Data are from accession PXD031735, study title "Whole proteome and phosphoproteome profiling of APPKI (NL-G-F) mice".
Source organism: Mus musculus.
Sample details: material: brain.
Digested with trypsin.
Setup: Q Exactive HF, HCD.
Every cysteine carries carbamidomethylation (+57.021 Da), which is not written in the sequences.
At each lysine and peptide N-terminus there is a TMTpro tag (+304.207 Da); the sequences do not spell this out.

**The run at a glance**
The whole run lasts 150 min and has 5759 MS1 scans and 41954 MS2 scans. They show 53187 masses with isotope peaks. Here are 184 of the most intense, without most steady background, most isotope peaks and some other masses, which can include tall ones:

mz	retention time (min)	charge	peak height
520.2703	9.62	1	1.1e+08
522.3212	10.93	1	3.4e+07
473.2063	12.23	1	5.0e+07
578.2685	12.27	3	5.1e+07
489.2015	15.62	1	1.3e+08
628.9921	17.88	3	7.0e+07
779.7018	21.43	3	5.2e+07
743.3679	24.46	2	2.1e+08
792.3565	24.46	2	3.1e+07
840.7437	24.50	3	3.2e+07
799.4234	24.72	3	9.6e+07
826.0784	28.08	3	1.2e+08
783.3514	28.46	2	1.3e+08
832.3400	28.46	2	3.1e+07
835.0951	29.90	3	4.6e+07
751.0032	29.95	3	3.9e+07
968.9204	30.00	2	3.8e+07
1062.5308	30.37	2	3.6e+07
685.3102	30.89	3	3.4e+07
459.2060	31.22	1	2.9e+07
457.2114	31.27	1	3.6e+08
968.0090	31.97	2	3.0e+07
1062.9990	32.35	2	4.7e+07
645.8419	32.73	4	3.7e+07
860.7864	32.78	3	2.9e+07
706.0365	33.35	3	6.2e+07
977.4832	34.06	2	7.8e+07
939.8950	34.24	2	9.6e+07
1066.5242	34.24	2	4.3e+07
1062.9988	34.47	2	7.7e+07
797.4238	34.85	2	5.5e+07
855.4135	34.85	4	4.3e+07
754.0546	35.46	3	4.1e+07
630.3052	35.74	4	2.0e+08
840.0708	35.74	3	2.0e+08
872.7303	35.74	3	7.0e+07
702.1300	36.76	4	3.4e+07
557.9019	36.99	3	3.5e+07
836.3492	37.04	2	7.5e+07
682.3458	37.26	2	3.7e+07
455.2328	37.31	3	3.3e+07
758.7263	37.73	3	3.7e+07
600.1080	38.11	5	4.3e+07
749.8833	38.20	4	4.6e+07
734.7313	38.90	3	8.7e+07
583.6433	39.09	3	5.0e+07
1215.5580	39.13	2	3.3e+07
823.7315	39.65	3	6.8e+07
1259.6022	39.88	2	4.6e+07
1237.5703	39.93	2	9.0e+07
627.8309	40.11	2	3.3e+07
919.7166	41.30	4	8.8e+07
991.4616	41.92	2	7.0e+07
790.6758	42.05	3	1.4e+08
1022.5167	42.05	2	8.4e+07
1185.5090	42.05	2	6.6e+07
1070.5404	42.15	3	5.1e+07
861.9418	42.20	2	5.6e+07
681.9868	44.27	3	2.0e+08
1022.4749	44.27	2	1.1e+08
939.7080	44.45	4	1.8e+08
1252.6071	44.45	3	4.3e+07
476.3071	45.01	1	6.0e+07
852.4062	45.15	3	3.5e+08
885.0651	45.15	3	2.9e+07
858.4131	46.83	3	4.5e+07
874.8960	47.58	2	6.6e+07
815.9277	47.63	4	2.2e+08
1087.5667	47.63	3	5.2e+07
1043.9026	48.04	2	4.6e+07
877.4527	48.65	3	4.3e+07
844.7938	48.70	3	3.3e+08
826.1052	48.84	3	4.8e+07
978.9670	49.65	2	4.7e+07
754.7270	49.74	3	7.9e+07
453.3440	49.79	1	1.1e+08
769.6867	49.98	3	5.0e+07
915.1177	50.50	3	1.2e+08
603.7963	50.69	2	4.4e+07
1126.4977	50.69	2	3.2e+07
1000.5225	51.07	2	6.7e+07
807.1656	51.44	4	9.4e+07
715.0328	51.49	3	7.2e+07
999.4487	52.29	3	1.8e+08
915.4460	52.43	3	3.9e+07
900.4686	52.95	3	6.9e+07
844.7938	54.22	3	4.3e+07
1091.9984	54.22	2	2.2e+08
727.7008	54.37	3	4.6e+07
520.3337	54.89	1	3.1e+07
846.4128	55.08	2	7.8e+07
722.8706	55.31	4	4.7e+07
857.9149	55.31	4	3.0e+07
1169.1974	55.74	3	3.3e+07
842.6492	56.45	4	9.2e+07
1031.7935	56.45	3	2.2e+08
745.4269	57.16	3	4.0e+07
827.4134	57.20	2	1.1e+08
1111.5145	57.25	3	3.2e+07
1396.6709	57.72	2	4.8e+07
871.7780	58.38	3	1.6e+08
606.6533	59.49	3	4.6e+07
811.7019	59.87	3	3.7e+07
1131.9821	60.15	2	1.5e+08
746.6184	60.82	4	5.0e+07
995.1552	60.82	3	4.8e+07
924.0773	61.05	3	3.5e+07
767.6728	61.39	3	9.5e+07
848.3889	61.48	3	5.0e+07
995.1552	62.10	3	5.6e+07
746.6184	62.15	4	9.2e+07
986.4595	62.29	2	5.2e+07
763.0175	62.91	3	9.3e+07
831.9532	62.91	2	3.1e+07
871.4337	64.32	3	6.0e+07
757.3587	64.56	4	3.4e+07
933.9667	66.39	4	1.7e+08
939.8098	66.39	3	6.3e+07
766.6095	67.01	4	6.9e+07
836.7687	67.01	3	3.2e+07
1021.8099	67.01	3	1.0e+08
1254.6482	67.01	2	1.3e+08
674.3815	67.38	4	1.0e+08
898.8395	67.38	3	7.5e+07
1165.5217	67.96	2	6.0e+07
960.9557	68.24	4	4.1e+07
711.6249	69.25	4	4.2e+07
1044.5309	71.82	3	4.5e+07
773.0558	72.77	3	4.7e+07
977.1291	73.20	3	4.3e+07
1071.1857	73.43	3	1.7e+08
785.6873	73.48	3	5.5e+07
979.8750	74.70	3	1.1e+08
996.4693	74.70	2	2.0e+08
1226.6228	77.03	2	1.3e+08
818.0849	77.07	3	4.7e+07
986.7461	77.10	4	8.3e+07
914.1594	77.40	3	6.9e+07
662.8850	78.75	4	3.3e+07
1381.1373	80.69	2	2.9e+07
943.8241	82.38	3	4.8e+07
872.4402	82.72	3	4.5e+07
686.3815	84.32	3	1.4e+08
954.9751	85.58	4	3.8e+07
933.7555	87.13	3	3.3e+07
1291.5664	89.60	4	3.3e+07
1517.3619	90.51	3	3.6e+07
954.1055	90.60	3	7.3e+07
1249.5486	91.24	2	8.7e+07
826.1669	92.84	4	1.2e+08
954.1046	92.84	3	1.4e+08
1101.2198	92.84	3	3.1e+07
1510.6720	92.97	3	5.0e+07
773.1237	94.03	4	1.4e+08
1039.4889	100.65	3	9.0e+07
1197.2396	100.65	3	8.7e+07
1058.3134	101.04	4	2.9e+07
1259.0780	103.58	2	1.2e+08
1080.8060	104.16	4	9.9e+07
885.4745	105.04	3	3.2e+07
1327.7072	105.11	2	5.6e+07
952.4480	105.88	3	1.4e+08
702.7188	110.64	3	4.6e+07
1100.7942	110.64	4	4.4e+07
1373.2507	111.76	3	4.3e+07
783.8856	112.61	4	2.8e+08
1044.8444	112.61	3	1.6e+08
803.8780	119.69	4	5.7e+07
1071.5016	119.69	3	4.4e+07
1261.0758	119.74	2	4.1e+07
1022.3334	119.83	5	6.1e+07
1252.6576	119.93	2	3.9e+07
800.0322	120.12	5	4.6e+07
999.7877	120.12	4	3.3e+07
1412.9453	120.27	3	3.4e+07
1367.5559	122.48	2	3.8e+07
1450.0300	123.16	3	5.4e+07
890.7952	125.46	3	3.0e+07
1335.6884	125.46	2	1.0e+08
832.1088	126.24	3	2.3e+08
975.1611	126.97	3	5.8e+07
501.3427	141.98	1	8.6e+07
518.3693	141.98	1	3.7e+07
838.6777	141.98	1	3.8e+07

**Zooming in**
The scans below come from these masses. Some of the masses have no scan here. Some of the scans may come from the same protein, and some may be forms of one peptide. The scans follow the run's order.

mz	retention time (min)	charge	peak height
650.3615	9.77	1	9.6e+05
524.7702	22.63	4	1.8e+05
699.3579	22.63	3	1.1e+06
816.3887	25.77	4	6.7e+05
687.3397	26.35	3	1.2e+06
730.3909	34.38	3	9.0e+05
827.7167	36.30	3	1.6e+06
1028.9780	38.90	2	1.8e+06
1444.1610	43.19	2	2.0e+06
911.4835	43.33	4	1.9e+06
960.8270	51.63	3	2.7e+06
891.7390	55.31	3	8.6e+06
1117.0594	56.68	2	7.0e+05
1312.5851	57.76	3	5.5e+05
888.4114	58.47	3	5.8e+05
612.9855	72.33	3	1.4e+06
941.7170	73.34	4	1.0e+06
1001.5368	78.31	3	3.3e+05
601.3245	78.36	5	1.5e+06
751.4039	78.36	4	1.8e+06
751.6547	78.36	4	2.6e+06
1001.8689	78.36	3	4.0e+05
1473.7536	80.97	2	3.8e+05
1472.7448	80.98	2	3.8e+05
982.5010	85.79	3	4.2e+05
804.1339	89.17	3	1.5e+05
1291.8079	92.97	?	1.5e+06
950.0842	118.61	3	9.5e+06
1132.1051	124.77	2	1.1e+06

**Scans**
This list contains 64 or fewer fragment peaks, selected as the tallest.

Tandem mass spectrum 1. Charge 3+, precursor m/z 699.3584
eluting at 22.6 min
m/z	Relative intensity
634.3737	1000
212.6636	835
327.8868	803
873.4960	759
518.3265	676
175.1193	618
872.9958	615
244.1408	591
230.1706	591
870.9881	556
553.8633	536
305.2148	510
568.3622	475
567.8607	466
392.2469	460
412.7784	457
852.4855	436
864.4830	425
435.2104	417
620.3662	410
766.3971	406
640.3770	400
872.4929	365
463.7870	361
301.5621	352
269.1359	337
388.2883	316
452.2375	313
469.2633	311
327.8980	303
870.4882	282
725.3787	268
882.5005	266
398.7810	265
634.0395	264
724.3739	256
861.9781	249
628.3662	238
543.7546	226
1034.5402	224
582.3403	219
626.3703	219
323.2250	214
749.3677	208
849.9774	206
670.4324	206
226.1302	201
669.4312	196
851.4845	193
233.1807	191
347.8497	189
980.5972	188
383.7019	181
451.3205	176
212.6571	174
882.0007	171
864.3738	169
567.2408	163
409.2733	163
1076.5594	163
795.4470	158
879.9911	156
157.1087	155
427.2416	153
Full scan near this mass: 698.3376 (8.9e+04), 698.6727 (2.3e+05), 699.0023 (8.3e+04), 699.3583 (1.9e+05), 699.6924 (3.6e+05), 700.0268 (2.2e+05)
Potential peptides:
1) SKPNVPAES(ph)RS(ph)R 0.99
Source protein: Serine/arginine-rich splicing factor 4 (Srsf4, Q8VE97)
Fragment assignments: {"y1-H2O": 157.11, "y1": 175.12, "y2-H3PO4": 244.14, "cleaved tag": 305.21, "b1": 392.25, "b2++": 412.78, "b4++": 518.33, "y4-H3PO4": 567.24, "b5++": 567.86, "b5++ M+1": 568.36, "y7-H3PO4": 864.37}

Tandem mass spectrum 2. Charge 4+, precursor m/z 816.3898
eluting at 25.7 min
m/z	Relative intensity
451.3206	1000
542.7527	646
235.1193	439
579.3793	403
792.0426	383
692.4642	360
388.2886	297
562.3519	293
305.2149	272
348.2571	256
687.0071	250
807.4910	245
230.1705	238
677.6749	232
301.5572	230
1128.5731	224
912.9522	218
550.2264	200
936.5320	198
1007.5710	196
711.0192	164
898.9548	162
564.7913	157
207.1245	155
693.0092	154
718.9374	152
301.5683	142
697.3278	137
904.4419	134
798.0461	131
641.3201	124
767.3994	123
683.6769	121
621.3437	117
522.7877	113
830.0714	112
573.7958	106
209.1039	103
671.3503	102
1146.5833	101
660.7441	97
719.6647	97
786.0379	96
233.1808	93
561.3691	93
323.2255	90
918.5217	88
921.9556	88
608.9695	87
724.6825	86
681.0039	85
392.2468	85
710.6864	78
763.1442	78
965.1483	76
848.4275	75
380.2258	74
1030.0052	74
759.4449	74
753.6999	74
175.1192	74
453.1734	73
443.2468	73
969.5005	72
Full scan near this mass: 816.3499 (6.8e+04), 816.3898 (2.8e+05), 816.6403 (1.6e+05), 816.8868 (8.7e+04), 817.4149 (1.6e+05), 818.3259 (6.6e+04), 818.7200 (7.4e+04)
Potential peptides: not identified

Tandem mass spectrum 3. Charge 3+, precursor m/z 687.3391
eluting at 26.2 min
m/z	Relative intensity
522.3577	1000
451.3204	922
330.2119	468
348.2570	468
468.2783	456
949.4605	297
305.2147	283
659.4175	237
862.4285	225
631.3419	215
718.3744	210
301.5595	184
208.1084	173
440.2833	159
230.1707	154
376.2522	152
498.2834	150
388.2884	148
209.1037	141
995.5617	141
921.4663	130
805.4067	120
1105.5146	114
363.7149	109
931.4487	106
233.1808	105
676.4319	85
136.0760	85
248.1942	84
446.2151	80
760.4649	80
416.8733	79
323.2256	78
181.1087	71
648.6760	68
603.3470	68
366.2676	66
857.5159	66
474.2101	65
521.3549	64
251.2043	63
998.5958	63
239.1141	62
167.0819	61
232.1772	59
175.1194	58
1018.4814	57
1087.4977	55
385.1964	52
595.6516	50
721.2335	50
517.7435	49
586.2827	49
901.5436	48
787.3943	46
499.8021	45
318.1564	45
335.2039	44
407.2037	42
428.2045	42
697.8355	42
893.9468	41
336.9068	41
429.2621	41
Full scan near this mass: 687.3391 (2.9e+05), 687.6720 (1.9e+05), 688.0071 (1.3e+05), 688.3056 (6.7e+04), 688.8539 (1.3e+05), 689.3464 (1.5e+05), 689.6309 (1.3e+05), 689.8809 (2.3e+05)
Potential peptides:
1) YYSSGSSS(ph)PTHAK 0.75
2) YYSSGSS(ph)SPTHAK 0.20
The peaks do not settle the modification site.
Source protein: Claudin-11 (Cldn11, Q60771)
Fragment assignments (top candidate): {"Imm-Y": 136.08, "internal HA-CO": 181.11, "internal HA": 209.10, "internal TH": 239.11, "cleaved tag": 305.21, "y3++": 330.21, "internal PTHA": 407.20, "y5++": 429.26, "a1": 440.28, "y1": 451.32, "b1": 468.28, "y2": 522.36, "a2": 603.35, "b2": 631.34, "y3": 659.42, "b3": 718.37, "y4": 760.46, "b4-H2O": 787.39, "b4": 805.41, "y5": 857.52, "b5": 862.43, "a6": 921.47, "b6-H2O": 931.45, "b6": 949.46, "b7-H2O": 1018.48, "b8-H3PO4": 1105.51}

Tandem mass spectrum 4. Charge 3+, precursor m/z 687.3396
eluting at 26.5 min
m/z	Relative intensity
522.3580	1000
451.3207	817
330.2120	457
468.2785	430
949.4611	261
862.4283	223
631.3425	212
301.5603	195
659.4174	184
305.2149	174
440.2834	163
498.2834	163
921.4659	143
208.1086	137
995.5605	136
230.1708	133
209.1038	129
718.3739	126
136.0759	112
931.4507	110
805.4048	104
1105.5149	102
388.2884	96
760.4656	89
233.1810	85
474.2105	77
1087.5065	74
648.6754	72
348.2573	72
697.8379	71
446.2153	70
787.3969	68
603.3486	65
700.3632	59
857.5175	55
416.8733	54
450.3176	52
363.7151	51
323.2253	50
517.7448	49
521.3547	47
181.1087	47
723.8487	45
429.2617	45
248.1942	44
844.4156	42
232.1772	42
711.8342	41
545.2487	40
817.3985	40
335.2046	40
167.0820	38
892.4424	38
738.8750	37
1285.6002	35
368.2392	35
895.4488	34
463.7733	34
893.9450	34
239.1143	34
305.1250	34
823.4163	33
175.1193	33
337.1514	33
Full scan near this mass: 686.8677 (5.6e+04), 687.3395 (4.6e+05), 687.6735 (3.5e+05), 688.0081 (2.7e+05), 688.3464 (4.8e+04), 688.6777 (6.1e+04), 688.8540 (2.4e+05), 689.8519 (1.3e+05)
Potential peptides:
1) YYSSGSSS(ph)PTHAK 0.95
Source protein: Claudin-11 (Cldn11, Q60771)
Fragment assignments: {"Imm-Y": 136.08, "internal HA-CO": 181.11, "internal HA": 209.10, "internal TH": 239.11, "cleaved tag": 305.21, "y3++": 330.21, "y5++": 429.26, "a1": 440.28, "y1": 451.32, "y6-H3PO4++": 463.77, "b1": 468.28, "y2": 522.36, "a2": 603.35, "b2": 631.34, "y3": 659.42, "b3-H2O": 700.36, "b3": 718.37, "y4": 760.47, "b4-H2O": 787.40, "b4": 805.40, "b5-H2O": 844.42, "y5": 857.52, "b5": 862.43, "a6": 921.47, "b6-H2O": 931.45, "b6": 949.46, "b8-H3PO4": 1105.51}

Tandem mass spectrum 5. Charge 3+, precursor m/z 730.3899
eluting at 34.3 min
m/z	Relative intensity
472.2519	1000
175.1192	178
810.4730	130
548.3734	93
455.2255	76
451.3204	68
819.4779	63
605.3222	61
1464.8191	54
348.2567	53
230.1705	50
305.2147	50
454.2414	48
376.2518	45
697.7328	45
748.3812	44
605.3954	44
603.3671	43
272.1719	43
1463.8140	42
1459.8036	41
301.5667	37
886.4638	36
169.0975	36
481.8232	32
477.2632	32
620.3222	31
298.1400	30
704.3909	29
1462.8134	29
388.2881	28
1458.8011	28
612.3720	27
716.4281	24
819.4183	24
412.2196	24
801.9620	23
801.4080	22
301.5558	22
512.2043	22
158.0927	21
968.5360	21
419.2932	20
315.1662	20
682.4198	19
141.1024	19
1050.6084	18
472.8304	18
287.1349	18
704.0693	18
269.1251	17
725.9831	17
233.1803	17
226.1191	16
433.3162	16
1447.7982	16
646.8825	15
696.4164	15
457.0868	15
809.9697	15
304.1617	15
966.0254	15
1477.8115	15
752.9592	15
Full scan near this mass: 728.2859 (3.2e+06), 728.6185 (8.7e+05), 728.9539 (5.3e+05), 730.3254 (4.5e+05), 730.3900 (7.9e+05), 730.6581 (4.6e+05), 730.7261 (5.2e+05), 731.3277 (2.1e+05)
Potential peptides:
1) RKS(ph)QDSVLDPAER 0.98
Source protein: Microtubule-actin cross-linking factor 1, isoforms 1/2/3/4 (Macf1, Q9QXZ0)
Fragment assignments: {"internal PA-CO": 141.10, "y1-NH3": 158.09, "internal PA": 169.10, "y1": 175.12, "y2-NH3": 287.13, "internal PAE": 298.14, "y2": 304.16, "cleaved tag": 305.21, "a1": 433.32, "y4-H2O": 454.24, "y4-NH3": 455.23, "y4": 472.25, "b3-H3PO4++": 481.82, "b5-H3PO4++": 603.37, "b6-H3PO4++": 646.88, "b7-H3PO4++": 696.42, "parent-H3PO4+++": 697.73, "b8-H3PO4++": 752.96, "b9-H3PO4++": 810.47, "y8": 886.46}

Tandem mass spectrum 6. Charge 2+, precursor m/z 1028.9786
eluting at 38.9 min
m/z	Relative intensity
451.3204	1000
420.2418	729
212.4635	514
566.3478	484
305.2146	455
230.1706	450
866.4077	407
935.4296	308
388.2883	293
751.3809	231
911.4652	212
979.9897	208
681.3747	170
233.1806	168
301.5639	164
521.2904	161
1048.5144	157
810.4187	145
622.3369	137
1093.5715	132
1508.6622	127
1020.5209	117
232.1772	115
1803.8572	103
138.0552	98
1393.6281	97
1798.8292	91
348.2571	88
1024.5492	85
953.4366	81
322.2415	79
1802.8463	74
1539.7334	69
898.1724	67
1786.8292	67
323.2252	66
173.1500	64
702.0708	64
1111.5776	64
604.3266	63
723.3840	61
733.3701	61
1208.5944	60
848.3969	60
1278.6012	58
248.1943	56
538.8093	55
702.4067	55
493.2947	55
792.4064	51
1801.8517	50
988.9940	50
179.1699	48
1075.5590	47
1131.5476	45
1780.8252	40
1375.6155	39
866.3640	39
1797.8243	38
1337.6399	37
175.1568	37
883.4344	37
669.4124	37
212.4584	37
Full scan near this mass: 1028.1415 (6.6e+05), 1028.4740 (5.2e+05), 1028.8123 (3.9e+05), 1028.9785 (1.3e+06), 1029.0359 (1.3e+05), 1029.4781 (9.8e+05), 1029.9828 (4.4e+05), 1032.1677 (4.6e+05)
Potential peptides:
1) DTTEDS(ph)ITEDDK 0.99
Source protein: Overexpressed in colon carcinoma 1 protein homolog (P0C913)
Fragment assignments: {"cleaved tag": 305.21, "b1": 420.24, "y1": 451.32, "a2": 493.29, "b2": 521.29, "y2": 566.35, "b3-H2O": 604.33, "b3": 622.34, "y3": 681.37, "a4": 723.38, "b4-H2O": 733.37, "b4": 751.38, "y4-H2O": 792.41, "y4": 810.42, "b5-H2O": 848.40, "b5": 866.41, "y5": 911.47, "b6-H3PO4": 935.43, "parent-H3PO4++": 979.99, "y6": 1024.55, "b7-H3PO4": 1048.51, "y7-H3PO4": 1093.57, "y8-H3PO4": 1208.59, "b9-H3PO4": 1278.60, "y9-H3PO4": 1337.64, "b10-H3PO4": 1393.63, "b11-H3PO4": 1508.66, "y11-H3PO4": 1539.73}

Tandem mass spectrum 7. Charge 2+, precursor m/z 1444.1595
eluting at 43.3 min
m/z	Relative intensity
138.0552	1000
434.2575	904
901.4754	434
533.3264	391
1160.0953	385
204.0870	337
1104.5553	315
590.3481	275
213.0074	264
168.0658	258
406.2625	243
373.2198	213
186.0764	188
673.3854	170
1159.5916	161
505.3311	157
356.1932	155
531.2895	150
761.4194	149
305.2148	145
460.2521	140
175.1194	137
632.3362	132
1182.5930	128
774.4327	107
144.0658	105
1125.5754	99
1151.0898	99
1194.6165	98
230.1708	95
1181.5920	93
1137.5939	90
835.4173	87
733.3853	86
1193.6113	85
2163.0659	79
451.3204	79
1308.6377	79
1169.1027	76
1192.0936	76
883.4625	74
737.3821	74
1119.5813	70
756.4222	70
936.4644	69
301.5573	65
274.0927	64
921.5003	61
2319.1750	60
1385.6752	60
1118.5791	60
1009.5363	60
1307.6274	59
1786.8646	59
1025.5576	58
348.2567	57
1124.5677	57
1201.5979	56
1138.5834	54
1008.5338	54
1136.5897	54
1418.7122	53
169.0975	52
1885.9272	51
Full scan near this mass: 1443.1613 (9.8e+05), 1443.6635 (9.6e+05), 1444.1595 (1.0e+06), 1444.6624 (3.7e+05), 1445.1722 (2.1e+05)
Potential peptides: unknown

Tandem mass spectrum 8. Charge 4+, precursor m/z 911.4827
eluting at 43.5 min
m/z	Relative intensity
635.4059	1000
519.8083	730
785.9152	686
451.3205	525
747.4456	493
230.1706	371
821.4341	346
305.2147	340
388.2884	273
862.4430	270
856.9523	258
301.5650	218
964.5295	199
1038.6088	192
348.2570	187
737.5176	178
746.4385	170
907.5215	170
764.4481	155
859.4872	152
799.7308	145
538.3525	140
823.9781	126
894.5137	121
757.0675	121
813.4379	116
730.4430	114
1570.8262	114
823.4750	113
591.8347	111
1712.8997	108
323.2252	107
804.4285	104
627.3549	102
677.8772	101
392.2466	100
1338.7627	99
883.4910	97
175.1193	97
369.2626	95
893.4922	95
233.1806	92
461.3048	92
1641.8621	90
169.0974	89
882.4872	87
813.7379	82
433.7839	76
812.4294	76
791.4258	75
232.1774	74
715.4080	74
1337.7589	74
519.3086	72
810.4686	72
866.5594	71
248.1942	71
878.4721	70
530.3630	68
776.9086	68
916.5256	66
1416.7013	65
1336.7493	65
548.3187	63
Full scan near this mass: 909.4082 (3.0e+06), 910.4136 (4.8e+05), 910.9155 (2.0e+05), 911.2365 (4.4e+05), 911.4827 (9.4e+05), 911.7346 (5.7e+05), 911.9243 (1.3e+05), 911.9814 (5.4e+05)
Potential peptides:
1) KEGDGSATTDAAPATS(ph)PKAEEPSK at M+1 0.85
2) KEGDGSATTDAAPAT(ph)SPKAEEPSK at M+1 0.10
The peaks do not settle the modification site.
Source protein: Neuromodulin (Gap43, P06837)
Fragment assignments (top candidate): {"internal AP": 169.10, "cleaved tag": 305.21, "b1++": 369.26, "b2++": 433.78, "y1": 451.32, "b4++": 519.81, "internal PK": 530.36, "y2": 538.35, "b5++": 548.32, "b6++": 591.83, "b7++": 627.35, "y3": 635.41, "b8++": 677.88, "internal PKAE": 730.44, "b1": 737.52, "y4-H2O": 746.44, "y8++": 747.45, "y4": 764.45, "b10-H2O++": 776.91, "b10++": 785.92, "b11-H2O++": 812.43, "b11++": 821.43, "b12++": 856.95, "internal PKAEE": 859.49, "b2": 866.56, "y5": 893.49, "y12-H3PO4++": 916.53, "y6": 964.53, "b4": 1038.61, "b8-H2O": 1336.75, "b8-H2O M+1": 1337.76, "b8-H2O M+2": 1338.76, "b10": 1570.83, "b11": 1641.86, "b12": 1712.90}

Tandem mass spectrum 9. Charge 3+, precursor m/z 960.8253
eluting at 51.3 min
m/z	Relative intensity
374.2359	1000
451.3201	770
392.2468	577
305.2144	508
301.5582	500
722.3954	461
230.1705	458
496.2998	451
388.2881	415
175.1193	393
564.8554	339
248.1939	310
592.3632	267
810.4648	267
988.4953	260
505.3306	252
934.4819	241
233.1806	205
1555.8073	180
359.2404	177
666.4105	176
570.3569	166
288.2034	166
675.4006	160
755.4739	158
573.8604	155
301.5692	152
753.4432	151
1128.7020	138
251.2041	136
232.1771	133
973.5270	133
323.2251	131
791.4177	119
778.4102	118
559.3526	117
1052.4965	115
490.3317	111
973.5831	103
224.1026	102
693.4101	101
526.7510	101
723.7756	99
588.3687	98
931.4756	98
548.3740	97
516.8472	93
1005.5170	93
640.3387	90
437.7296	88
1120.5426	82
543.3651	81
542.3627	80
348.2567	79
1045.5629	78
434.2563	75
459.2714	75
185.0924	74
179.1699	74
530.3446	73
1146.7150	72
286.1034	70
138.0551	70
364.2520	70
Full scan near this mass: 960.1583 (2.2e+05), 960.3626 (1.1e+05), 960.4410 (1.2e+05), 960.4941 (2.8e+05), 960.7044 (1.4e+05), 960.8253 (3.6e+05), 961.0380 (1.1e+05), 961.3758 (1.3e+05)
Potential peptides:
1) SPVGKS(ph)PPATGS(ph)AYGSSQK at M+2 0.30
2) SPVGKS(ph)PPAT(ph)GSAYGSSQK at M+2 0.30
3) S(ph)PVGKSPPATGS(ph)AYGSSQK at M+2 0.15
4) S(ph)PVGKSPPAT(ph)GSAYGSSQK at M+2 0.15
The peaks do not settle the modification site.
Source protein: Thyroid hormone receptor-associated protein 3 (Thrap3, Q569Z6)
Fragment assignments (top candidate): {"cleaved tag": 305.21, "a1": 364.25, "b1": 392.25, "y1": 451.32, "b5-H2O++": 530.34, "b3-H2O": 570.36, "b6-H3PO4++": 573.86, "b3": 588.37, "y3": 666.41, "y4": 753.44, "y5": 810.46, "y6": 973.53, "b6-H3PO4": 1146.72}

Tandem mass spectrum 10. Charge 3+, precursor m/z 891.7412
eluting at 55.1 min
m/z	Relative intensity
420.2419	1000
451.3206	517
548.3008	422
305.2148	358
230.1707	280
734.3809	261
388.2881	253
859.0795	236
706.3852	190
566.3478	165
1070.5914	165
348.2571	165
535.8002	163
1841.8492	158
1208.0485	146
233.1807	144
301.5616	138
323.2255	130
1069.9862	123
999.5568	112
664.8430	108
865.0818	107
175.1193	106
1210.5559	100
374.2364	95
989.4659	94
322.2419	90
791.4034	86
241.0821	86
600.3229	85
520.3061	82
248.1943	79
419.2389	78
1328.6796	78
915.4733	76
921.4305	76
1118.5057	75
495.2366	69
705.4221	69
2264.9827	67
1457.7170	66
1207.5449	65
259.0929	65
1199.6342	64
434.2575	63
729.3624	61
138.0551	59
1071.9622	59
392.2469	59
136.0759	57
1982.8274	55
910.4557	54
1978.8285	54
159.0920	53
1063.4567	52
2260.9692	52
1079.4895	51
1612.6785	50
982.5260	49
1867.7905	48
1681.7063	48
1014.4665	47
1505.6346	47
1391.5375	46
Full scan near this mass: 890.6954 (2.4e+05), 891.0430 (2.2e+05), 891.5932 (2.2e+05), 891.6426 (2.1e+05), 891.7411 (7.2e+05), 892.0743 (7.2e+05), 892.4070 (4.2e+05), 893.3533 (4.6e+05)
Potential peptides:
1) DQWGS(ph)EEEEEAGGYRDK 0.99
Source protein: Cdc42 effector protein 4 (Cdc42ep4, Q9JM96)
Fragment assignments: {"Imm-Y": 136.08, "Imm-W": 159.09, "internal EE-H2O": 241.08, "internal EE": 259.09, "cleaved tag": 305.21, "a1": 392.25, "b1": 420.24, "y4-H2O++": 434.26, "y1": 451.32, "a2": 520.31, "y7++": 535.80, "b2": 548.30, "y2": 566.35, "y8++": 600.32, "y9++": 664.84, "y3-NH3": 705.42, "a3": 706.39, "y10++": 729.36, "b3": 734.38, "b4": 791.40, "parent-H3PO4+++": 859.08, "y14-H3PO4++": 921.43, "y6-NH3": 982.53, "b6-H3PO4": 989.47, "y6": 999.56, "y15-H3PO4++": 1014.47, "y15++": 1063.46, "y7": 1070.59, "b7-H3PO4": 1118.51, "y8": 1199.63, "y9": 1328.68, "y10": 1457.72, "b10-H3PO4": 1505.63, "y14-H3PO4": 1841.85}

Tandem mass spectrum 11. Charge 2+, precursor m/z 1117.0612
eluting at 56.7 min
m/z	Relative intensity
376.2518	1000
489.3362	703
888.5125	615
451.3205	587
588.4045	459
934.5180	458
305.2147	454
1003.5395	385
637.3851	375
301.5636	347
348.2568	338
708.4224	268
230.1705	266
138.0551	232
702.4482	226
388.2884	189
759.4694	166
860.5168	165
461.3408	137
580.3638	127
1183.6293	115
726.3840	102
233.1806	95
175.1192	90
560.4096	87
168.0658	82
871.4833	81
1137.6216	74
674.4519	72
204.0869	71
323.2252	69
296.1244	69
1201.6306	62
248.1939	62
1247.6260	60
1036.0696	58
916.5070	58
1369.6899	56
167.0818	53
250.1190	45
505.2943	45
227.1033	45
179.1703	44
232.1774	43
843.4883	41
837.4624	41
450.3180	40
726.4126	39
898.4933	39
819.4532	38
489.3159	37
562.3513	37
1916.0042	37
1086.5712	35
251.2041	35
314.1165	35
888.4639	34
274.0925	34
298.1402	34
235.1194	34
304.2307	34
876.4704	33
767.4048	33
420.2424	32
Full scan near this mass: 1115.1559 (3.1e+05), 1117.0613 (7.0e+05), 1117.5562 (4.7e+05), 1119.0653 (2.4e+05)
Potential peptides:
1) ALVNGEPM(ox)S(ph)PEAGEK 0.99
Source protein: Serine/threonine-protein kinase LMTK3 (Lmtk3, Q5XJV6)
Fragment assignments: {"internal EP": 227.10, "internal PEA": 298.14, "cleaved tag": 305.21, "a1": 348.26, "b1": 376.25, "y1": 451.32, "a2": 461.34, "b2": 489.34, "a3": 560.41, "y2-H2O": 562.35, "y2": 580.36, "b3": 588.40, "y3": 637.39, "a4": 674.45, "b4": 702.45, "y4": 708.42, "b5": 759.47, "y5-H2O": 819.45, "y5": 837.46, "a6": 860.52, "b6-NH3": 871.48, "b6": 888.51, "y6-H2O": 916.51, "y6": 934.52, "y7-H3PO4": 1003.54, "b9-H3PO4": 1201.63, "y9-H3PO4": 1247.63}

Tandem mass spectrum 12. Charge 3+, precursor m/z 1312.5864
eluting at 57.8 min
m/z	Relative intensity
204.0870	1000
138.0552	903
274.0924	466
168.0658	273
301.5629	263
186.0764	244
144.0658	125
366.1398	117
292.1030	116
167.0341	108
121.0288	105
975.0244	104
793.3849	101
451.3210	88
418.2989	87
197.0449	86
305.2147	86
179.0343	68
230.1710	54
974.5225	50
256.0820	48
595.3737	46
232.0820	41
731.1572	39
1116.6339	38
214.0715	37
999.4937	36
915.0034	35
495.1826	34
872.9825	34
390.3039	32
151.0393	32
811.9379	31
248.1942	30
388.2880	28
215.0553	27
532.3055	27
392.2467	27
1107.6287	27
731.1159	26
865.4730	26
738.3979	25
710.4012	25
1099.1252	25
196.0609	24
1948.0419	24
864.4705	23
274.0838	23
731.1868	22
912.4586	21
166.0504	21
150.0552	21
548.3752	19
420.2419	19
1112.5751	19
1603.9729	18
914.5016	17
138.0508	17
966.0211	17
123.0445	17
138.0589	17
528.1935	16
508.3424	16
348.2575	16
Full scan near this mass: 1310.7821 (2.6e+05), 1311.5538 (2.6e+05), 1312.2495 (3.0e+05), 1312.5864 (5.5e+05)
Potential peptides:
1) ITNISSDDSGK plus an N-glycan near 2191 Da; its composition is open 0.90
Source protein: BDNF/NT-3 growth factors receptor (Ntrk2, P15209)
Fragment assignments: {"oxonium HexNAc fragment": 138.06, "oxonium HexNAc fragment": 144.07, "oxonium HexNAc-2H2O": 168.07, "oxonium HexNAc-H2O": 186.08, "oxonium HexNAc": 204.09, "cleaved tag": 305.21, "oxonium HexHexNAc": 366.14, "a1": 390.30, "b1": 418.30, "y1": 451.32, "y2": 508.34, "oxonium Hex2HexNAc": 528.19, "y3": 595.37, "y4": 710.40, "Y0++": 872.98, "y6": 912.46, "Y1++": 974.52, "Y1++ M+1": 975.02, "y7": 999.49, "y8": 1112.58, "Y1": 1948.04}

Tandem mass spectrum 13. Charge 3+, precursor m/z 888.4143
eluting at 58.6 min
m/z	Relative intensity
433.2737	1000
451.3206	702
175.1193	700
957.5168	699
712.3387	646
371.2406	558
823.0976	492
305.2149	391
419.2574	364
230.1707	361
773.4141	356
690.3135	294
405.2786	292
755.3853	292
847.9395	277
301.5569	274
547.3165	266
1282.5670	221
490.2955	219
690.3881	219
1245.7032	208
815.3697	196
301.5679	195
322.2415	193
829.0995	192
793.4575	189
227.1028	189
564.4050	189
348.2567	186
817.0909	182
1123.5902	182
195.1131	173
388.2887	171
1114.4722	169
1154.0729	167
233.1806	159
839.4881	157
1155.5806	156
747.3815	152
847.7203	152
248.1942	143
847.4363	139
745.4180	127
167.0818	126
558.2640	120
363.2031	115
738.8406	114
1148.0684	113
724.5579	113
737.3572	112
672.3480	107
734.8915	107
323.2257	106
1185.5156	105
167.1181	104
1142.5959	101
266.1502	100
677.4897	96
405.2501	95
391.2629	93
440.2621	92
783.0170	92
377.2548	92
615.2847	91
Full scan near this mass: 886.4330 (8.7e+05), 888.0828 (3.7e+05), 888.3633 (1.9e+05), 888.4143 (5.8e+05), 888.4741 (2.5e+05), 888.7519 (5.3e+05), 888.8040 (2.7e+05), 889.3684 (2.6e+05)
Potential peptides:
1) NAGPEPETSRPS(ph)PLGSYS(ph)PVR at M+1 0.65
Source protein: AP-4 complex accessory subunit RUSC2 (Rusc2, Q80U22), if the peptide is right
Fragment assignments: {"y1": 175.12, "cleaved tag": 305.21, "y3": 371.24, "a1": 391.26, "b1": 419.26, "y4-H3PO4": 440.26, "b2": 490.30, "b3": 547.32, "b10++": 672.35, "a5": 745.42, "y7-H3PO4": 747.38, "b12-H3PO4++": 755.39, "b5": 773.41, "y9-H3PO4": 957.52}

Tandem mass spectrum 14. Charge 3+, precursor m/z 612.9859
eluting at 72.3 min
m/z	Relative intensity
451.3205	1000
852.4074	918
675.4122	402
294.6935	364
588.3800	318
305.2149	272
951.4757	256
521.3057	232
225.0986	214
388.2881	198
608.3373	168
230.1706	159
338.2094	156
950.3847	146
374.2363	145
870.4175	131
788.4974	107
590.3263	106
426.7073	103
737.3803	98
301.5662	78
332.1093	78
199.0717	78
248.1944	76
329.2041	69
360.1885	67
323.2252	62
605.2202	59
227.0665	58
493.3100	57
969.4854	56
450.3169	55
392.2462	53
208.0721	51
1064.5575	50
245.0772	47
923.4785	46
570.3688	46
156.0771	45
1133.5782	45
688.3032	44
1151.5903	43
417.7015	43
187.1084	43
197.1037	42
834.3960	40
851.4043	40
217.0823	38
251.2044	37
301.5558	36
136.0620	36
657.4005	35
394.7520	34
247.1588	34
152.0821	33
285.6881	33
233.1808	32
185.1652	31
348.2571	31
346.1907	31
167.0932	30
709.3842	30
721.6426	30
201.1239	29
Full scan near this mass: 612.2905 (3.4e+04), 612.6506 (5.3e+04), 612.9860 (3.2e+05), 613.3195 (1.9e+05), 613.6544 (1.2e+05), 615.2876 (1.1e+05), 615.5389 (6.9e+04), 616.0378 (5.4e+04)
Potential peptides:
1) S(ph)FSEDVISHK 0.75
2) SFS(ph)EDVISHK 0.20
The peaks do not settle the modification site.
Source protein: Microtubule-actin cross-linking factor 1, isoforms 1/2/3/4 (Macf1, Q9QXZ0) (or a close relative)
Fragment assignments (top candidate): {"internal SH-CO": 197.10, "internal SE-H2O": 199.07, "internal IS": 201.12, "internal SE": 217.08, "internal SH": 225.10, "internal ED-H2O": 227.07, "internal ED": 245.08, "y2++": 294.69, "cleaved tag": 305.21, "y3-H2O++": 329.20, "internal SED": 332.11, "y3++": 338.21, "y4++": 394.75, "y1": 451.32, "b2-H3PO4": 521.31, "y2-H2O": 570.37, "y2": 588.38, "b3-H3PO4": 608.34, "y3-H2O": 657.40, "y3": 675.41, "b3-H2O": 688.30, "b4-H3PO4": 737.38, "y4": 788.50, "b5-H3PO4": 852.41, "b5": 950.38, "b6-H3PO4": 951.48, "b7-H3PO4": 1064.56, "b8-H3PO4": 1151.59}

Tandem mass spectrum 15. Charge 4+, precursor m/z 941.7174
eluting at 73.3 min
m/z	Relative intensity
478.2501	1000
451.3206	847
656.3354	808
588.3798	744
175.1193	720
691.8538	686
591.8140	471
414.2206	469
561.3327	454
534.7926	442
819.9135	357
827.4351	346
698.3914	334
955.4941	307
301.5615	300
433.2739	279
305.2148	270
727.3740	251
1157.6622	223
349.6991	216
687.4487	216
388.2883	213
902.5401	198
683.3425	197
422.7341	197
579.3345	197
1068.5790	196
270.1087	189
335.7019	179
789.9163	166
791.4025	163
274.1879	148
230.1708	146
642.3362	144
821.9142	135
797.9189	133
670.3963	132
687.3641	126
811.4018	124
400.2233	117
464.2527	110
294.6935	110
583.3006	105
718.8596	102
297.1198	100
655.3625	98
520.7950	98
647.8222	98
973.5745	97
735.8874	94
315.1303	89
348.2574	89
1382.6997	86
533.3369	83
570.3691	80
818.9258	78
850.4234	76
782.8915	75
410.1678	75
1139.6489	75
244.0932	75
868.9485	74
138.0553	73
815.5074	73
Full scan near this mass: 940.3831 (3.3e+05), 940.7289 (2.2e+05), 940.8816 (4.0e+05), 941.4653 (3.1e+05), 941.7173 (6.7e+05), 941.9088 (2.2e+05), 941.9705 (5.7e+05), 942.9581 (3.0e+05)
Potential peptides:
1) QQHEQLNEAAQGILTGPGDM(ox)S(ph)PSASQVHK at M+1 0.99
Source protein: Microtubule-actin cross-linking factor 1, isoforms 1/2/3/4 (Macf1, Q9QXZ0)
Fragment assignments: {"internal NE": 244.09, "internal PGD": 270.11, "y2++": 294.69, "internal NEA-H2O": 297.12, "cleaved tag": 305.21, "internal NEA": 315.13, "b3++": 349.70, "b4++": 414.22, "b1": 433.27, "y1": 451.32, "b5++": 478.25, "a2": 533.34, "b6++": 534.79, "b2": 561.33, "y2-H2O": 570.37, "y8++": 579.33, "b7-NH3++": 583.30, "y2": 588.38, "b7++": 591.81, "b8-NH3++": 647.82, "b8++": 656.34, "a3": 670.40, "b9-NH3++": 683.34, "y10-H3PO4++": 687.36, "y3": 687.45, "b9++": 691.85, "b3": 698.39, "b10-NH3++": 718.86, "b10++": 727.37, "b11-NH3++": 782.89, "b11++": 791.40, "b12-NH3++": 811.40, "y4": 815.51, "b12++": 819.91, "y13-H3PO4++": 821.91, "b4": 827.44, "y14-H3PO4++": 850.42, "y5": 902.54, "b5": 955.49, "y6": 973.57, "b6": 1068.58, "y8-H2O": 1139.65, "y8": 1157.66, "b9": 1382.70}

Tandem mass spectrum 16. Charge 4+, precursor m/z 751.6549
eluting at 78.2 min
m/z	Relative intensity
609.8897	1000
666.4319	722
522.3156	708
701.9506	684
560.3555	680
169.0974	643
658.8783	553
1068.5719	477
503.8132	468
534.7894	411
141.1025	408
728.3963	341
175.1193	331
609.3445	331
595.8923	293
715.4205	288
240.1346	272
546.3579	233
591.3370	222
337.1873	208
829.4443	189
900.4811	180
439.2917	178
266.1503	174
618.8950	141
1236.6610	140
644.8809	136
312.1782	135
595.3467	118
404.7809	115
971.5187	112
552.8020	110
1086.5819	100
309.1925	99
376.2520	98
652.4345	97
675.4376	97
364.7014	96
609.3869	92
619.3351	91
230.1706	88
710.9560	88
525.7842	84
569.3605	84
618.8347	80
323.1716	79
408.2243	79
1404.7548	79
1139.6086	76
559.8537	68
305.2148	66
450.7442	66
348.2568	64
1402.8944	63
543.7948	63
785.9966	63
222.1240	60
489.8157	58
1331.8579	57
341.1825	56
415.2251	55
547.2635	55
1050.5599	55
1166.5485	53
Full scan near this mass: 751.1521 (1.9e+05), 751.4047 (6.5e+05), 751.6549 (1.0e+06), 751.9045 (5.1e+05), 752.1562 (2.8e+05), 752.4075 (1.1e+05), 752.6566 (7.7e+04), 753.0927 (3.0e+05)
Potential peptides:
1) AKS(ph)ELVLAPAPAPAATHS(ph)PLHR at M+1 0.99
Source protein: Sphingosine kinase 2 (Sphk2, Q9JIA7)
Fragment assignments: {"internal AP-CO": 141.10, "internal AP": 169.10, "y1": 175.12, "internal APA": 240.13, "internal PAP": 266.15, "cleaved tag": 305.21, "y2": 312.18, "internal APAP": 337.19, "internal PAAT": 341.18, "a1": 348.26, "y6-H3PO4++": 364.70, "b1": 376.25, "b2++": 404.78, "internal PAPAA": 408.22, "y7-H3PO4++": 415.23, "b3-H3PO4++": 439.29, "y8-H3PO4++": 450.74, "b4-H3PO4++": 503.81, "y4": 522.32, "y10-H3PO4++": 534.79, "b4-H2O++": 543.79, "b4++": 552.80, "b5-H3PO4++": 560.36, "y5-H3PO4": 591.34, "b5++": 609.34, "b6-H3PO4++": 609.89, "y12-H3PO4++": 618.83, "y12-H3PO4++ M+1": 619.34, "b6++": 658.88, "b7-H3PO4++": 666.43, "b8-H3PO4++": 701.95, "b7++": 715.42, "y6-H3PO4": 728.40, "b10-H3PO4++": 786.00, "y7-H3PO4": 829.44, "y8-H3PO4": 900.48, "y9-H3PO4": 971.52, "y10-H3PO4": 1068.57, "b4-H2O": 1086.58, "y11-H3PO4": 1139.61, "y10": 1166.55, "y12-H3PO4": 1236.66, "b7-H3PO4": 1331.86, "b8-H3PO4": 1402.89, "y14-H3PO4": 1404.75}

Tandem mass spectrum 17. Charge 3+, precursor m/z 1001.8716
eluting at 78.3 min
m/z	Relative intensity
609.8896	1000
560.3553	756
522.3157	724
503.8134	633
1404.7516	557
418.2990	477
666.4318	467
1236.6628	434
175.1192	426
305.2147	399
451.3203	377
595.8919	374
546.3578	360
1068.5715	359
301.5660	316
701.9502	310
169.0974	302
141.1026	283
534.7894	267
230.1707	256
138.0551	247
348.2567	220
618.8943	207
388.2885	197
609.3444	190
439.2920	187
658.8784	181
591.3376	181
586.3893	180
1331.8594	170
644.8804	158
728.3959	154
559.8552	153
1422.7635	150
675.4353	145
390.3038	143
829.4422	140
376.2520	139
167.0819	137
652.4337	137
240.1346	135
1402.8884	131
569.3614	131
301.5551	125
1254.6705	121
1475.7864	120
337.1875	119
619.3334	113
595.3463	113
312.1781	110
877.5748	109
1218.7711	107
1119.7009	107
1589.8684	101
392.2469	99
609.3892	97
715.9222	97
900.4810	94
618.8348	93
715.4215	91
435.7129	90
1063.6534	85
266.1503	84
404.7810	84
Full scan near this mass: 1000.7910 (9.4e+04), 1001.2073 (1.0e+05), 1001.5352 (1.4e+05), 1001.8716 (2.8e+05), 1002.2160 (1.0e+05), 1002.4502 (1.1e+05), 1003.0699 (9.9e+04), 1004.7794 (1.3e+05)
Potential peptides:
1) AKS(ph)ELVLAPAPAPAATHS(ph)PLHR at M+1 0.95
Source protein: Sphingosine kinase 2 (Sphk2, Q9JIA7)
Fragment assignments: {"internal AP-CO": 141.10, "internal AP": 169.10, "y1": 175.12, "internal APA": 240.13, "internal PAP": 266.15, "cleaved tag": 305.21, "y2": 312.18, "internal APAP": 337.19, "a1": 348.26, "b1": 376.25, "b2++": 404.78, "b3-H3PO4++": 439.29, "b4-H3PO4++": 503.81, "y4": 522.32, "y10-H3PO4++": 534.79, "b5-H3PO4++": 560.36, "y5-H3PO4": 591.34, "b5++": 609.34, "b6-H3PO4++": 609.89, "y12-H3PO4++": 618.83, "y12-H3PO4++ M+1": 619.33, "b6++": 658.88, "b7-H3PO4++": 666.43, "b8-H3PO4++": 701.95, "b7++": 715.42, "b7++ M+1": 715.92, "y6-H3PO4": 728.40, "y7-H3PO4": 829.44, "b3-H3PO4": 877.57, "y8-H3PO4": 900.48, "y10-H3PO4": 1068.57, "b5-H3PO4": 1119.70, "b6-H3PO4": 1218.77, "y12-H3PO4": 1236.66, "b7-H3PO4": 1331.86, "b8-H3PO4": 1402.89, "y14-H3PO4": 1404.75, "y15-H3PO4": 1475.79}

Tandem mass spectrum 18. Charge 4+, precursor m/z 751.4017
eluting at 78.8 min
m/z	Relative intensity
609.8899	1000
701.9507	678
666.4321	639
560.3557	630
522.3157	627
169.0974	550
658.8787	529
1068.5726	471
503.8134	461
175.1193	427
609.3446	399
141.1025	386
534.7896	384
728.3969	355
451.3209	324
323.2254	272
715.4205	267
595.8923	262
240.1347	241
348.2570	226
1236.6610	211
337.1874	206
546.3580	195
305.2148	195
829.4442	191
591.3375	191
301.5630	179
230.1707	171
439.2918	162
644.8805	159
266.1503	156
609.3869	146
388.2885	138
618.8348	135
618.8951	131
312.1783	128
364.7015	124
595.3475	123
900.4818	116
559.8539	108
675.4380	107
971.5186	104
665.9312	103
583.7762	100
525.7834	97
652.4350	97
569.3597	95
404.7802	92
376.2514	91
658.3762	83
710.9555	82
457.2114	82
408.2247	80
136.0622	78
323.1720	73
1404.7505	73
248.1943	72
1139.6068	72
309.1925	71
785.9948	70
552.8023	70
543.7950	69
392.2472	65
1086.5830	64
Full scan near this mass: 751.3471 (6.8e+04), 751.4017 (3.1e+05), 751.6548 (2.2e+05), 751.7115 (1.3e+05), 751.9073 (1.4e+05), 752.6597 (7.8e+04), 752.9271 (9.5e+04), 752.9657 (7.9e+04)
Potential peptides:
1) AKS(ph)ELVLAPAPAPAATHS(ph)PLHR 0.99
Source protein: Sphingosine kinase 2 (Sphk2, Q9JIA7)
Fragment assignments: {"internal AP-CO": 141.10, "internal AP": 169.10, "y1": 175.12, "internal APA": 240.13, "internal PAP": 266.15, "cleaved tag": 305.21, "y2": 312.18, "internal APAP": 337.19, "a1": 348.26, "y6-H3PO4++": 364.70, "b1": 376.25, "b2++": 404.78, "internal PAPAA": 408.22, "b3-H3PO4++": 439.29, "b4-H3PO4++": 503.81, "y4": 522.32, "y10-H3PO4++": 534.79, "b4-H2O++": 543.80, "b4++": 552.80, "b5-H3PO4++": 560.36, "y10++": 583.78, "y5-H3PO4": 591.34, "b5++": 609.34, "b6-H3PO4++": 609.89, "y12-H3PO4++": 618.83, "b6++": 658.88, "b7-H3PO4++": 666.43, "b8-H3PO4++": 701.95, "b7++": 715.42, "y6-H3PO4": 728.40, "b10-H3PO4++": 785.99, "y7-H3PO4": 829.44, "y8-H3PO4": 900.48, "y9-H3PO4": 971.52, "y10-H3PO4": 1068.57, "b4-H2O": 1086.58, "y11-H3PO4": 1139.61, "y12-H3PO4": 1236.66, "y14-H3PO4": 1404.75}

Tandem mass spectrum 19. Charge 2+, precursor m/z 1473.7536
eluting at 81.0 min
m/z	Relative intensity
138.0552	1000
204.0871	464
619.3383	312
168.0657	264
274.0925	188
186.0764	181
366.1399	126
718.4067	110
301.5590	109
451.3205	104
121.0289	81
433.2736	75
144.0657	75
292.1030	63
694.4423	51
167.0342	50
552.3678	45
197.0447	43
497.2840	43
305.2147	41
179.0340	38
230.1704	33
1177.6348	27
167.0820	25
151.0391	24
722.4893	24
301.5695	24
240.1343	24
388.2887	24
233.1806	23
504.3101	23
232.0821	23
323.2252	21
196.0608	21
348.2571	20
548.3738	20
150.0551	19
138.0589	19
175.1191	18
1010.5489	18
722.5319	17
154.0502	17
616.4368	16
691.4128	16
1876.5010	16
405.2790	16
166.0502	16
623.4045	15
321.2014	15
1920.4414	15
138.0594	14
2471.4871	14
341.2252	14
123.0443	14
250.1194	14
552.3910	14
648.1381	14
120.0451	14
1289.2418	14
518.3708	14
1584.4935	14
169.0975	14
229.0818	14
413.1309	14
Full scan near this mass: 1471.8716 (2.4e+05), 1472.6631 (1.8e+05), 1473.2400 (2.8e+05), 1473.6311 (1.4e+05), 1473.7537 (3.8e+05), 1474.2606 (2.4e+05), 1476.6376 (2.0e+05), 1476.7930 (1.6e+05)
Potential peptides:
1) QADVPAAVTDAAATT(ph)PAAEDAATK at M+2 0.45
2) QADVPAAVTDAAAT(ph)TPAAEDAATK at M+2 0.20
3) QADVPAAVT(ph)DAAATTPAAEDAATK at M+2 0.20
The peaks do not settle the modification site.
Source protein: Neuromodulin (Gap43, P06837)
Fragment assignments (top candidate): {"cleaved tag": 305.21, "a1": 405.28, "b1": 433.27, "y1": 451.32, "b2": 504.31, "y2": 552.37, "b3": 619.34, "y3": 623.40, "y4": 694.44, "b4": 718.41, "y9": 1177.63}

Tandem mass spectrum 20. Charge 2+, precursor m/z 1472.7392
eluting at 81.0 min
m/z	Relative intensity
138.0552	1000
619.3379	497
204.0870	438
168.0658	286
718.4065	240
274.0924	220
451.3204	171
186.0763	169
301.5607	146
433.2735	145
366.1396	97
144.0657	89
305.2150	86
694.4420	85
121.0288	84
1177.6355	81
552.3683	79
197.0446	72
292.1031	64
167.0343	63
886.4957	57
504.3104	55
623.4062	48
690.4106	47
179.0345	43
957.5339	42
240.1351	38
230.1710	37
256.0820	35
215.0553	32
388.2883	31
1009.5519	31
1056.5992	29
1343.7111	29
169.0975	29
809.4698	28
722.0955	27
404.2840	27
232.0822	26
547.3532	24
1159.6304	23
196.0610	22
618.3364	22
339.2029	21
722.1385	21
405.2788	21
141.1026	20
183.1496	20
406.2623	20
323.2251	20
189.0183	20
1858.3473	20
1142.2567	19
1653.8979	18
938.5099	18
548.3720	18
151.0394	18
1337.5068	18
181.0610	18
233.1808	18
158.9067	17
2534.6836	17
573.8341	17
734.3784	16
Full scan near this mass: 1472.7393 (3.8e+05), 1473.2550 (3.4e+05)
Potential peptides:
1) QADVPAAVTDAAATT(ph)PAAEDAATK 0.75
2) QADVPAAVTDAAAT(ph)TPAAEDAATK 0.25
The peaks do not settle the modification site.
Source protein: Neuromodulin (Gap43, P06837)
Fragment assignments (top candidate): {"internal PAA": 240.14, "cleaved tag": 305.22, "internal VPAA": 339.20, "a1": 405.28, "b1": 433.27, "y1": 451.32, "b2": 504.31, "y2": 552.37, "b3": 619.34, "y3": 623.41, "a4": 690.41, "y4": 694.44, "b4": 718.41, "y5": 809.47, "b6": 886.50, "y6": 938.51, "b7": 957.53, "y7": 1009.55, "b8": 1056.60, "y9-H2O": 1159.63, "y9": 1177.64, "b11": 1343.71}

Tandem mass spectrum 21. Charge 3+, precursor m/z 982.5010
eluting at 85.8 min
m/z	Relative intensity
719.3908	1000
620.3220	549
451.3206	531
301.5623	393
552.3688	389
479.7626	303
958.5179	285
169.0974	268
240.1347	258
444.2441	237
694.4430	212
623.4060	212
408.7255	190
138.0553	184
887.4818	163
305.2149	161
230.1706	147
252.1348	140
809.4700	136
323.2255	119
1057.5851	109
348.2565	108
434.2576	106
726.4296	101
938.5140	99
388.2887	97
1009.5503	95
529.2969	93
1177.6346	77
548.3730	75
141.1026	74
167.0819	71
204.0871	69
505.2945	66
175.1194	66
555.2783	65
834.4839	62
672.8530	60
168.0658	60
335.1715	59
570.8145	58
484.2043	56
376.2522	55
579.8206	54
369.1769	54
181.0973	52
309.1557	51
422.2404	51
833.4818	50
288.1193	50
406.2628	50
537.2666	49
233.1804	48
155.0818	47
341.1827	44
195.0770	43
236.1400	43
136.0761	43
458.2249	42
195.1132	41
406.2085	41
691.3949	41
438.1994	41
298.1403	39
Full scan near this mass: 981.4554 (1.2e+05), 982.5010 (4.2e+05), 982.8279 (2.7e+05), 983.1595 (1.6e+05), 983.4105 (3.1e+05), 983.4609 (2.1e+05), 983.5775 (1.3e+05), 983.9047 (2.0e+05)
Potential peptides:
1) Q(deam)ADVPAAVT(ph)DAAATTPAAEDAATK 0.90
Source protein: Neuromodulin (Gap43, P06837)
Fragment assignments: {"internal PA-CO": 141.10, "internal PA": 169.10, "internal PAA": 240.13, "cleaved tag": 305.21, "internal TPAA": 341.18, "internal PAAE": 369.18, "a1": 406.26, "b1": 434.26, "y1": 451.32, "internal PAAED": 484.20, "b2": 505.29, "y2": 552.37, "b3": 620.32, "y3": 623.41, "a4": 691.39, "y4": 694.44, "b4": 719.39, "y5": 809.47, "b6": 887.48, "y6": 938.51, "b7": 958.52, "y7": 1009.55, "b8": 1057.59, "y9": 1177.63}

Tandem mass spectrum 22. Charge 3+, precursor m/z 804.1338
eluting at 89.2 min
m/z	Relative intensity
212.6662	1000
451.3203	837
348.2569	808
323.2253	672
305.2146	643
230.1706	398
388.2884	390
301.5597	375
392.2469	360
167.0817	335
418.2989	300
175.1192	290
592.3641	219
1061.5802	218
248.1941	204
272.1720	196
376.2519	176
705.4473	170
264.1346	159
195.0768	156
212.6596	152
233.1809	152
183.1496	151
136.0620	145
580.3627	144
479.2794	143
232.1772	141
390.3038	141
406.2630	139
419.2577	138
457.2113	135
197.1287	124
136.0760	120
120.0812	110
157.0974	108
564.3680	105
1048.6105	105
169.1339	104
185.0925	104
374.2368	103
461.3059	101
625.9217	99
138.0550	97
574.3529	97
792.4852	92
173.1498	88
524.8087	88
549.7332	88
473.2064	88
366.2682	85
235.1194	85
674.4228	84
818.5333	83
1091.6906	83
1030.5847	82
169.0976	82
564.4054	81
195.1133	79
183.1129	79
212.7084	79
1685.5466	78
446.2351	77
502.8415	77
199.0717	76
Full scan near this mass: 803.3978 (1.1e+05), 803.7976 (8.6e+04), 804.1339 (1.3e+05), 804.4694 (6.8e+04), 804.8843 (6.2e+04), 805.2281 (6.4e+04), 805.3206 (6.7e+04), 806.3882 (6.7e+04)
Potential peptides:
1) SSILIKPSES(ph)VEK at M+1 0.65
2) SSILIKPS(ph)ESVEK at M+1 0.30
The peaks do not settle the modification site.
Source protein: Leucine zipper protein 1 (Luzp1, Q8R4U7)
Fragment assignments (top candidate): {"cleaved tag": 305.21, "b1": 392.25, "y1": 451.32, "b2": 479.28, "a3": 564.37, "b3-H2O": 574.35, "y2": 580.36, "b3": 592.36, "b6++": 625.92, "b4": 705.45, "b5": 818.53, "y7-H3PO4": 1061.58}

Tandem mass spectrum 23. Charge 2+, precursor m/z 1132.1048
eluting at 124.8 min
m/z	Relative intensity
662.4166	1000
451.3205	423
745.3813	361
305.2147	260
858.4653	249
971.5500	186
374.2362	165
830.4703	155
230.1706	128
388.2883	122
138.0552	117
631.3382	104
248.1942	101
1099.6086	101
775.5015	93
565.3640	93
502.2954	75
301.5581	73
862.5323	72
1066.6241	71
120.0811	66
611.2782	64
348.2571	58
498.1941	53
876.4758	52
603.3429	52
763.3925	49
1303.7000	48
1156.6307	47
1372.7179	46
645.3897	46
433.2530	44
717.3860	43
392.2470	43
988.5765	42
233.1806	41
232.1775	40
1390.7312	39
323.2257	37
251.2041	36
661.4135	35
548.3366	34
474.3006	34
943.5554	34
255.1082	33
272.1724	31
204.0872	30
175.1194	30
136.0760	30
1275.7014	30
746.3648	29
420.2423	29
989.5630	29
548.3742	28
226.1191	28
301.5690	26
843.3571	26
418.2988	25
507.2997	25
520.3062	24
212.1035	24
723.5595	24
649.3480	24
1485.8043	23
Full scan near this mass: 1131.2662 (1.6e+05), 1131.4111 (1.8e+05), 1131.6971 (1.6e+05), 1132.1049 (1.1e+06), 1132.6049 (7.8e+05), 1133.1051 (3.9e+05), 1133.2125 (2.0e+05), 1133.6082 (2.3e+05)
Potential peptides:
1) S(ph)QENILQGFSLPNK 0.99
Source protein: Leucine zipper protein 1 (Luzp1, Q8R4U7)
Fragment assignments: {"Imm-F": 120.08, "internal PN": 212.10, "cleaved tag": 305.21, "y1": 451.32, "b2-H3PO4": 502.30, "y2-NH3": 548.34, "y2": 565.36, "b3-H3PO4": 631.34, "y3-NH3": 645.39, "y3": 662.42, "b4-H3PO4": 745.38, "y4": 775.50, "b4": 843.36, "b5-H3PO4": 858.47, "y5": 862.53, "b6-H3PO4": 971.55, "y7": 1066.62, "b7-H3PO4": 1099.61, "b8-H3PO4": 1156.63, "b9-H3PO4": 1303.70, "b10-H3PO4": 1390.73}

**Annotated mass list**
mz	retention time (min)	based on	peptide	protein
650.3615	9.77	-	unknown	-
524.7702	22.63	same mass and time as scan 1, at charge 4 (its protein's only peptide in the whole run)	SKPNVPAES(ph)RS(ph)R	Srsf4 (rests on one peptide)
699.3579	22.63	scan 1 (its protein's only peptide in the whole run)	SKPNVPAES(ph)RS(ph)R	Srsf4 (rests on one peptide)
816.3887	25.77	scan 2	unknown	-
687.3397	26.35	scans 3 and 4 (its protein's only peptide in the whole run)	YYSSGSSS(ph)PTHAK	Cldn11 (rests on one peptide)
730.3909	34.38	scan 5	RKS(ph)QDSVLDPAER	Macf1
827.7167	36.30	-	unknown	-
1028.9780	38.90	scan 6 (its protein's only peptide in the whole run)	DTTEDS(ph)ITEDDK	Overexpressed in colon carcinoma 1 protein homolog (P0C913) (rests on one peptide)
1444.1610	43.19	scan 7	unknown	-
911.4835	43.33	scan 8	KEGDGSATTDAAPATS(ph)PKAEEPSK at M+1 (site uncertain)	Gap43
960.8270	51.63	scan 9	SPVGKS(ph)PPATGS(ph)AYGSSQK at M+2 (site uncertain)	Thrap3
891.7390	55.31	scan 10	DQWGS(ph)EEEEEAGGYRDK	Cdc42ep4
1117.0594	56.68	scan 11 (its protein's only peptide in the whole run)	ALVNGEPM(ox)S(ph)PEAGEK	Lmtk3 (rests on one peptide)
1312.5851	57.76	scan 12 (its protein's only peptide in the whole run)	ITNISSDDSGK, glycosylated (about 2191 Da of glycan, composition uncertain)	Ntrk2 (rests on one peptide)
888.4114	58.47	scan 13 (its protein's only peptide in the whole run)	NAGPEPETSRPS(ph)PLGSYS(ph)PVR at M+1 (uncertain)	Rusc2, if the peptide is right (rests on one peptide)
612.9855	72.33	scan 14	S(ph)FSEDVISHK (site uncertain)	Macf1 (or a close relative)
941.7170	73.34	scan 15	QQHEQLNEAAQGILTGPGDM(ox)S(ph)PSASQVHK at M+1	Macf1
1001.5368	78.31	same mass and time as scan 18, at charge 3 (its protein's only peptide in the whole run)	AKS(ph)ELVLAPAPAPAATHS(ph)PLHR	Sphk2 (rests on one peptide)
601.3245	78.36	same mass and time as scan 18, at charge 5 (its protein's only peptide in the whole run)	AKS(ph)ELVLAPAPAPAATHS(ph)PLHR	Sphk2 (rests on one peptide)
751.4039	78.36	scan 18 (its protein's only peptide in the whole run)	AKS(ph)ELVLAPAPAPAATHS(ph)PLHR	Sphk2 (rests on one peptide)
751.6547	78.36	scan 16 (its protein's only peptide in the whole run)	AKS(ph)ELVLAPAPAPAATHS(ph)PLHR at M+1	Sphk2 (rests on one peptide)
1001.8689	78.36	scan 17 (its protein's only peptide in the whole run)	AKS(ph)ELVLAPAPAPAATHS(ph)PLHR at M+1	Sphk2 (rests on one peptide)
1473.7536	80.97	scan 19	QADVPAAVTDAAATT(ph)PAAEDAATK at M+2 (site uncertain)	Gap43
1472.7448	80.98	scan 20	QADVPAAVTDAAATT(ph)PAAEDAATK (site uncertain)	Gap43
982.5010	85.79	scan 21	Q(deam)ADVPAAVT(ph)DAAATTPAAEDAATK	Gap43
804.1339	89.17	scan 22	SSILIKPSES(ph)VEK at M+1 (site uncertain)	Luzp1
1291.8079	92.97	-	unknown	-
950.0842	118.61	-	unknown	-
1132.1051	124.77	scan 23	S(ph)QENILQGFSLPNK	Luzp1

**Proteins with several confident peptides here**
- Scans 5, 14 and 15: 3 peptides of Microtubule-actin cross-linking factor 1, isoforms 1/2/3/4 (Macf1, Q9QXZ0). These scans cover residues 55-67, 3889-3898 and 4591-4619 of its 7354 residues. 1 of the peptides could also come from a close relative.
- Scans 8, 19, 20 and 21: 2 peptides of Neuromodulin (Gap43, P06837). These scans cover residues 81-104 and 158-181 of its 227 residues.
- Scans 22 and 23: 2 peptides of Leucine zipper protein 1 (Luzp1, Q8R4U7). These scans cover residues 612-625 and 878-890 of its 1068 residues.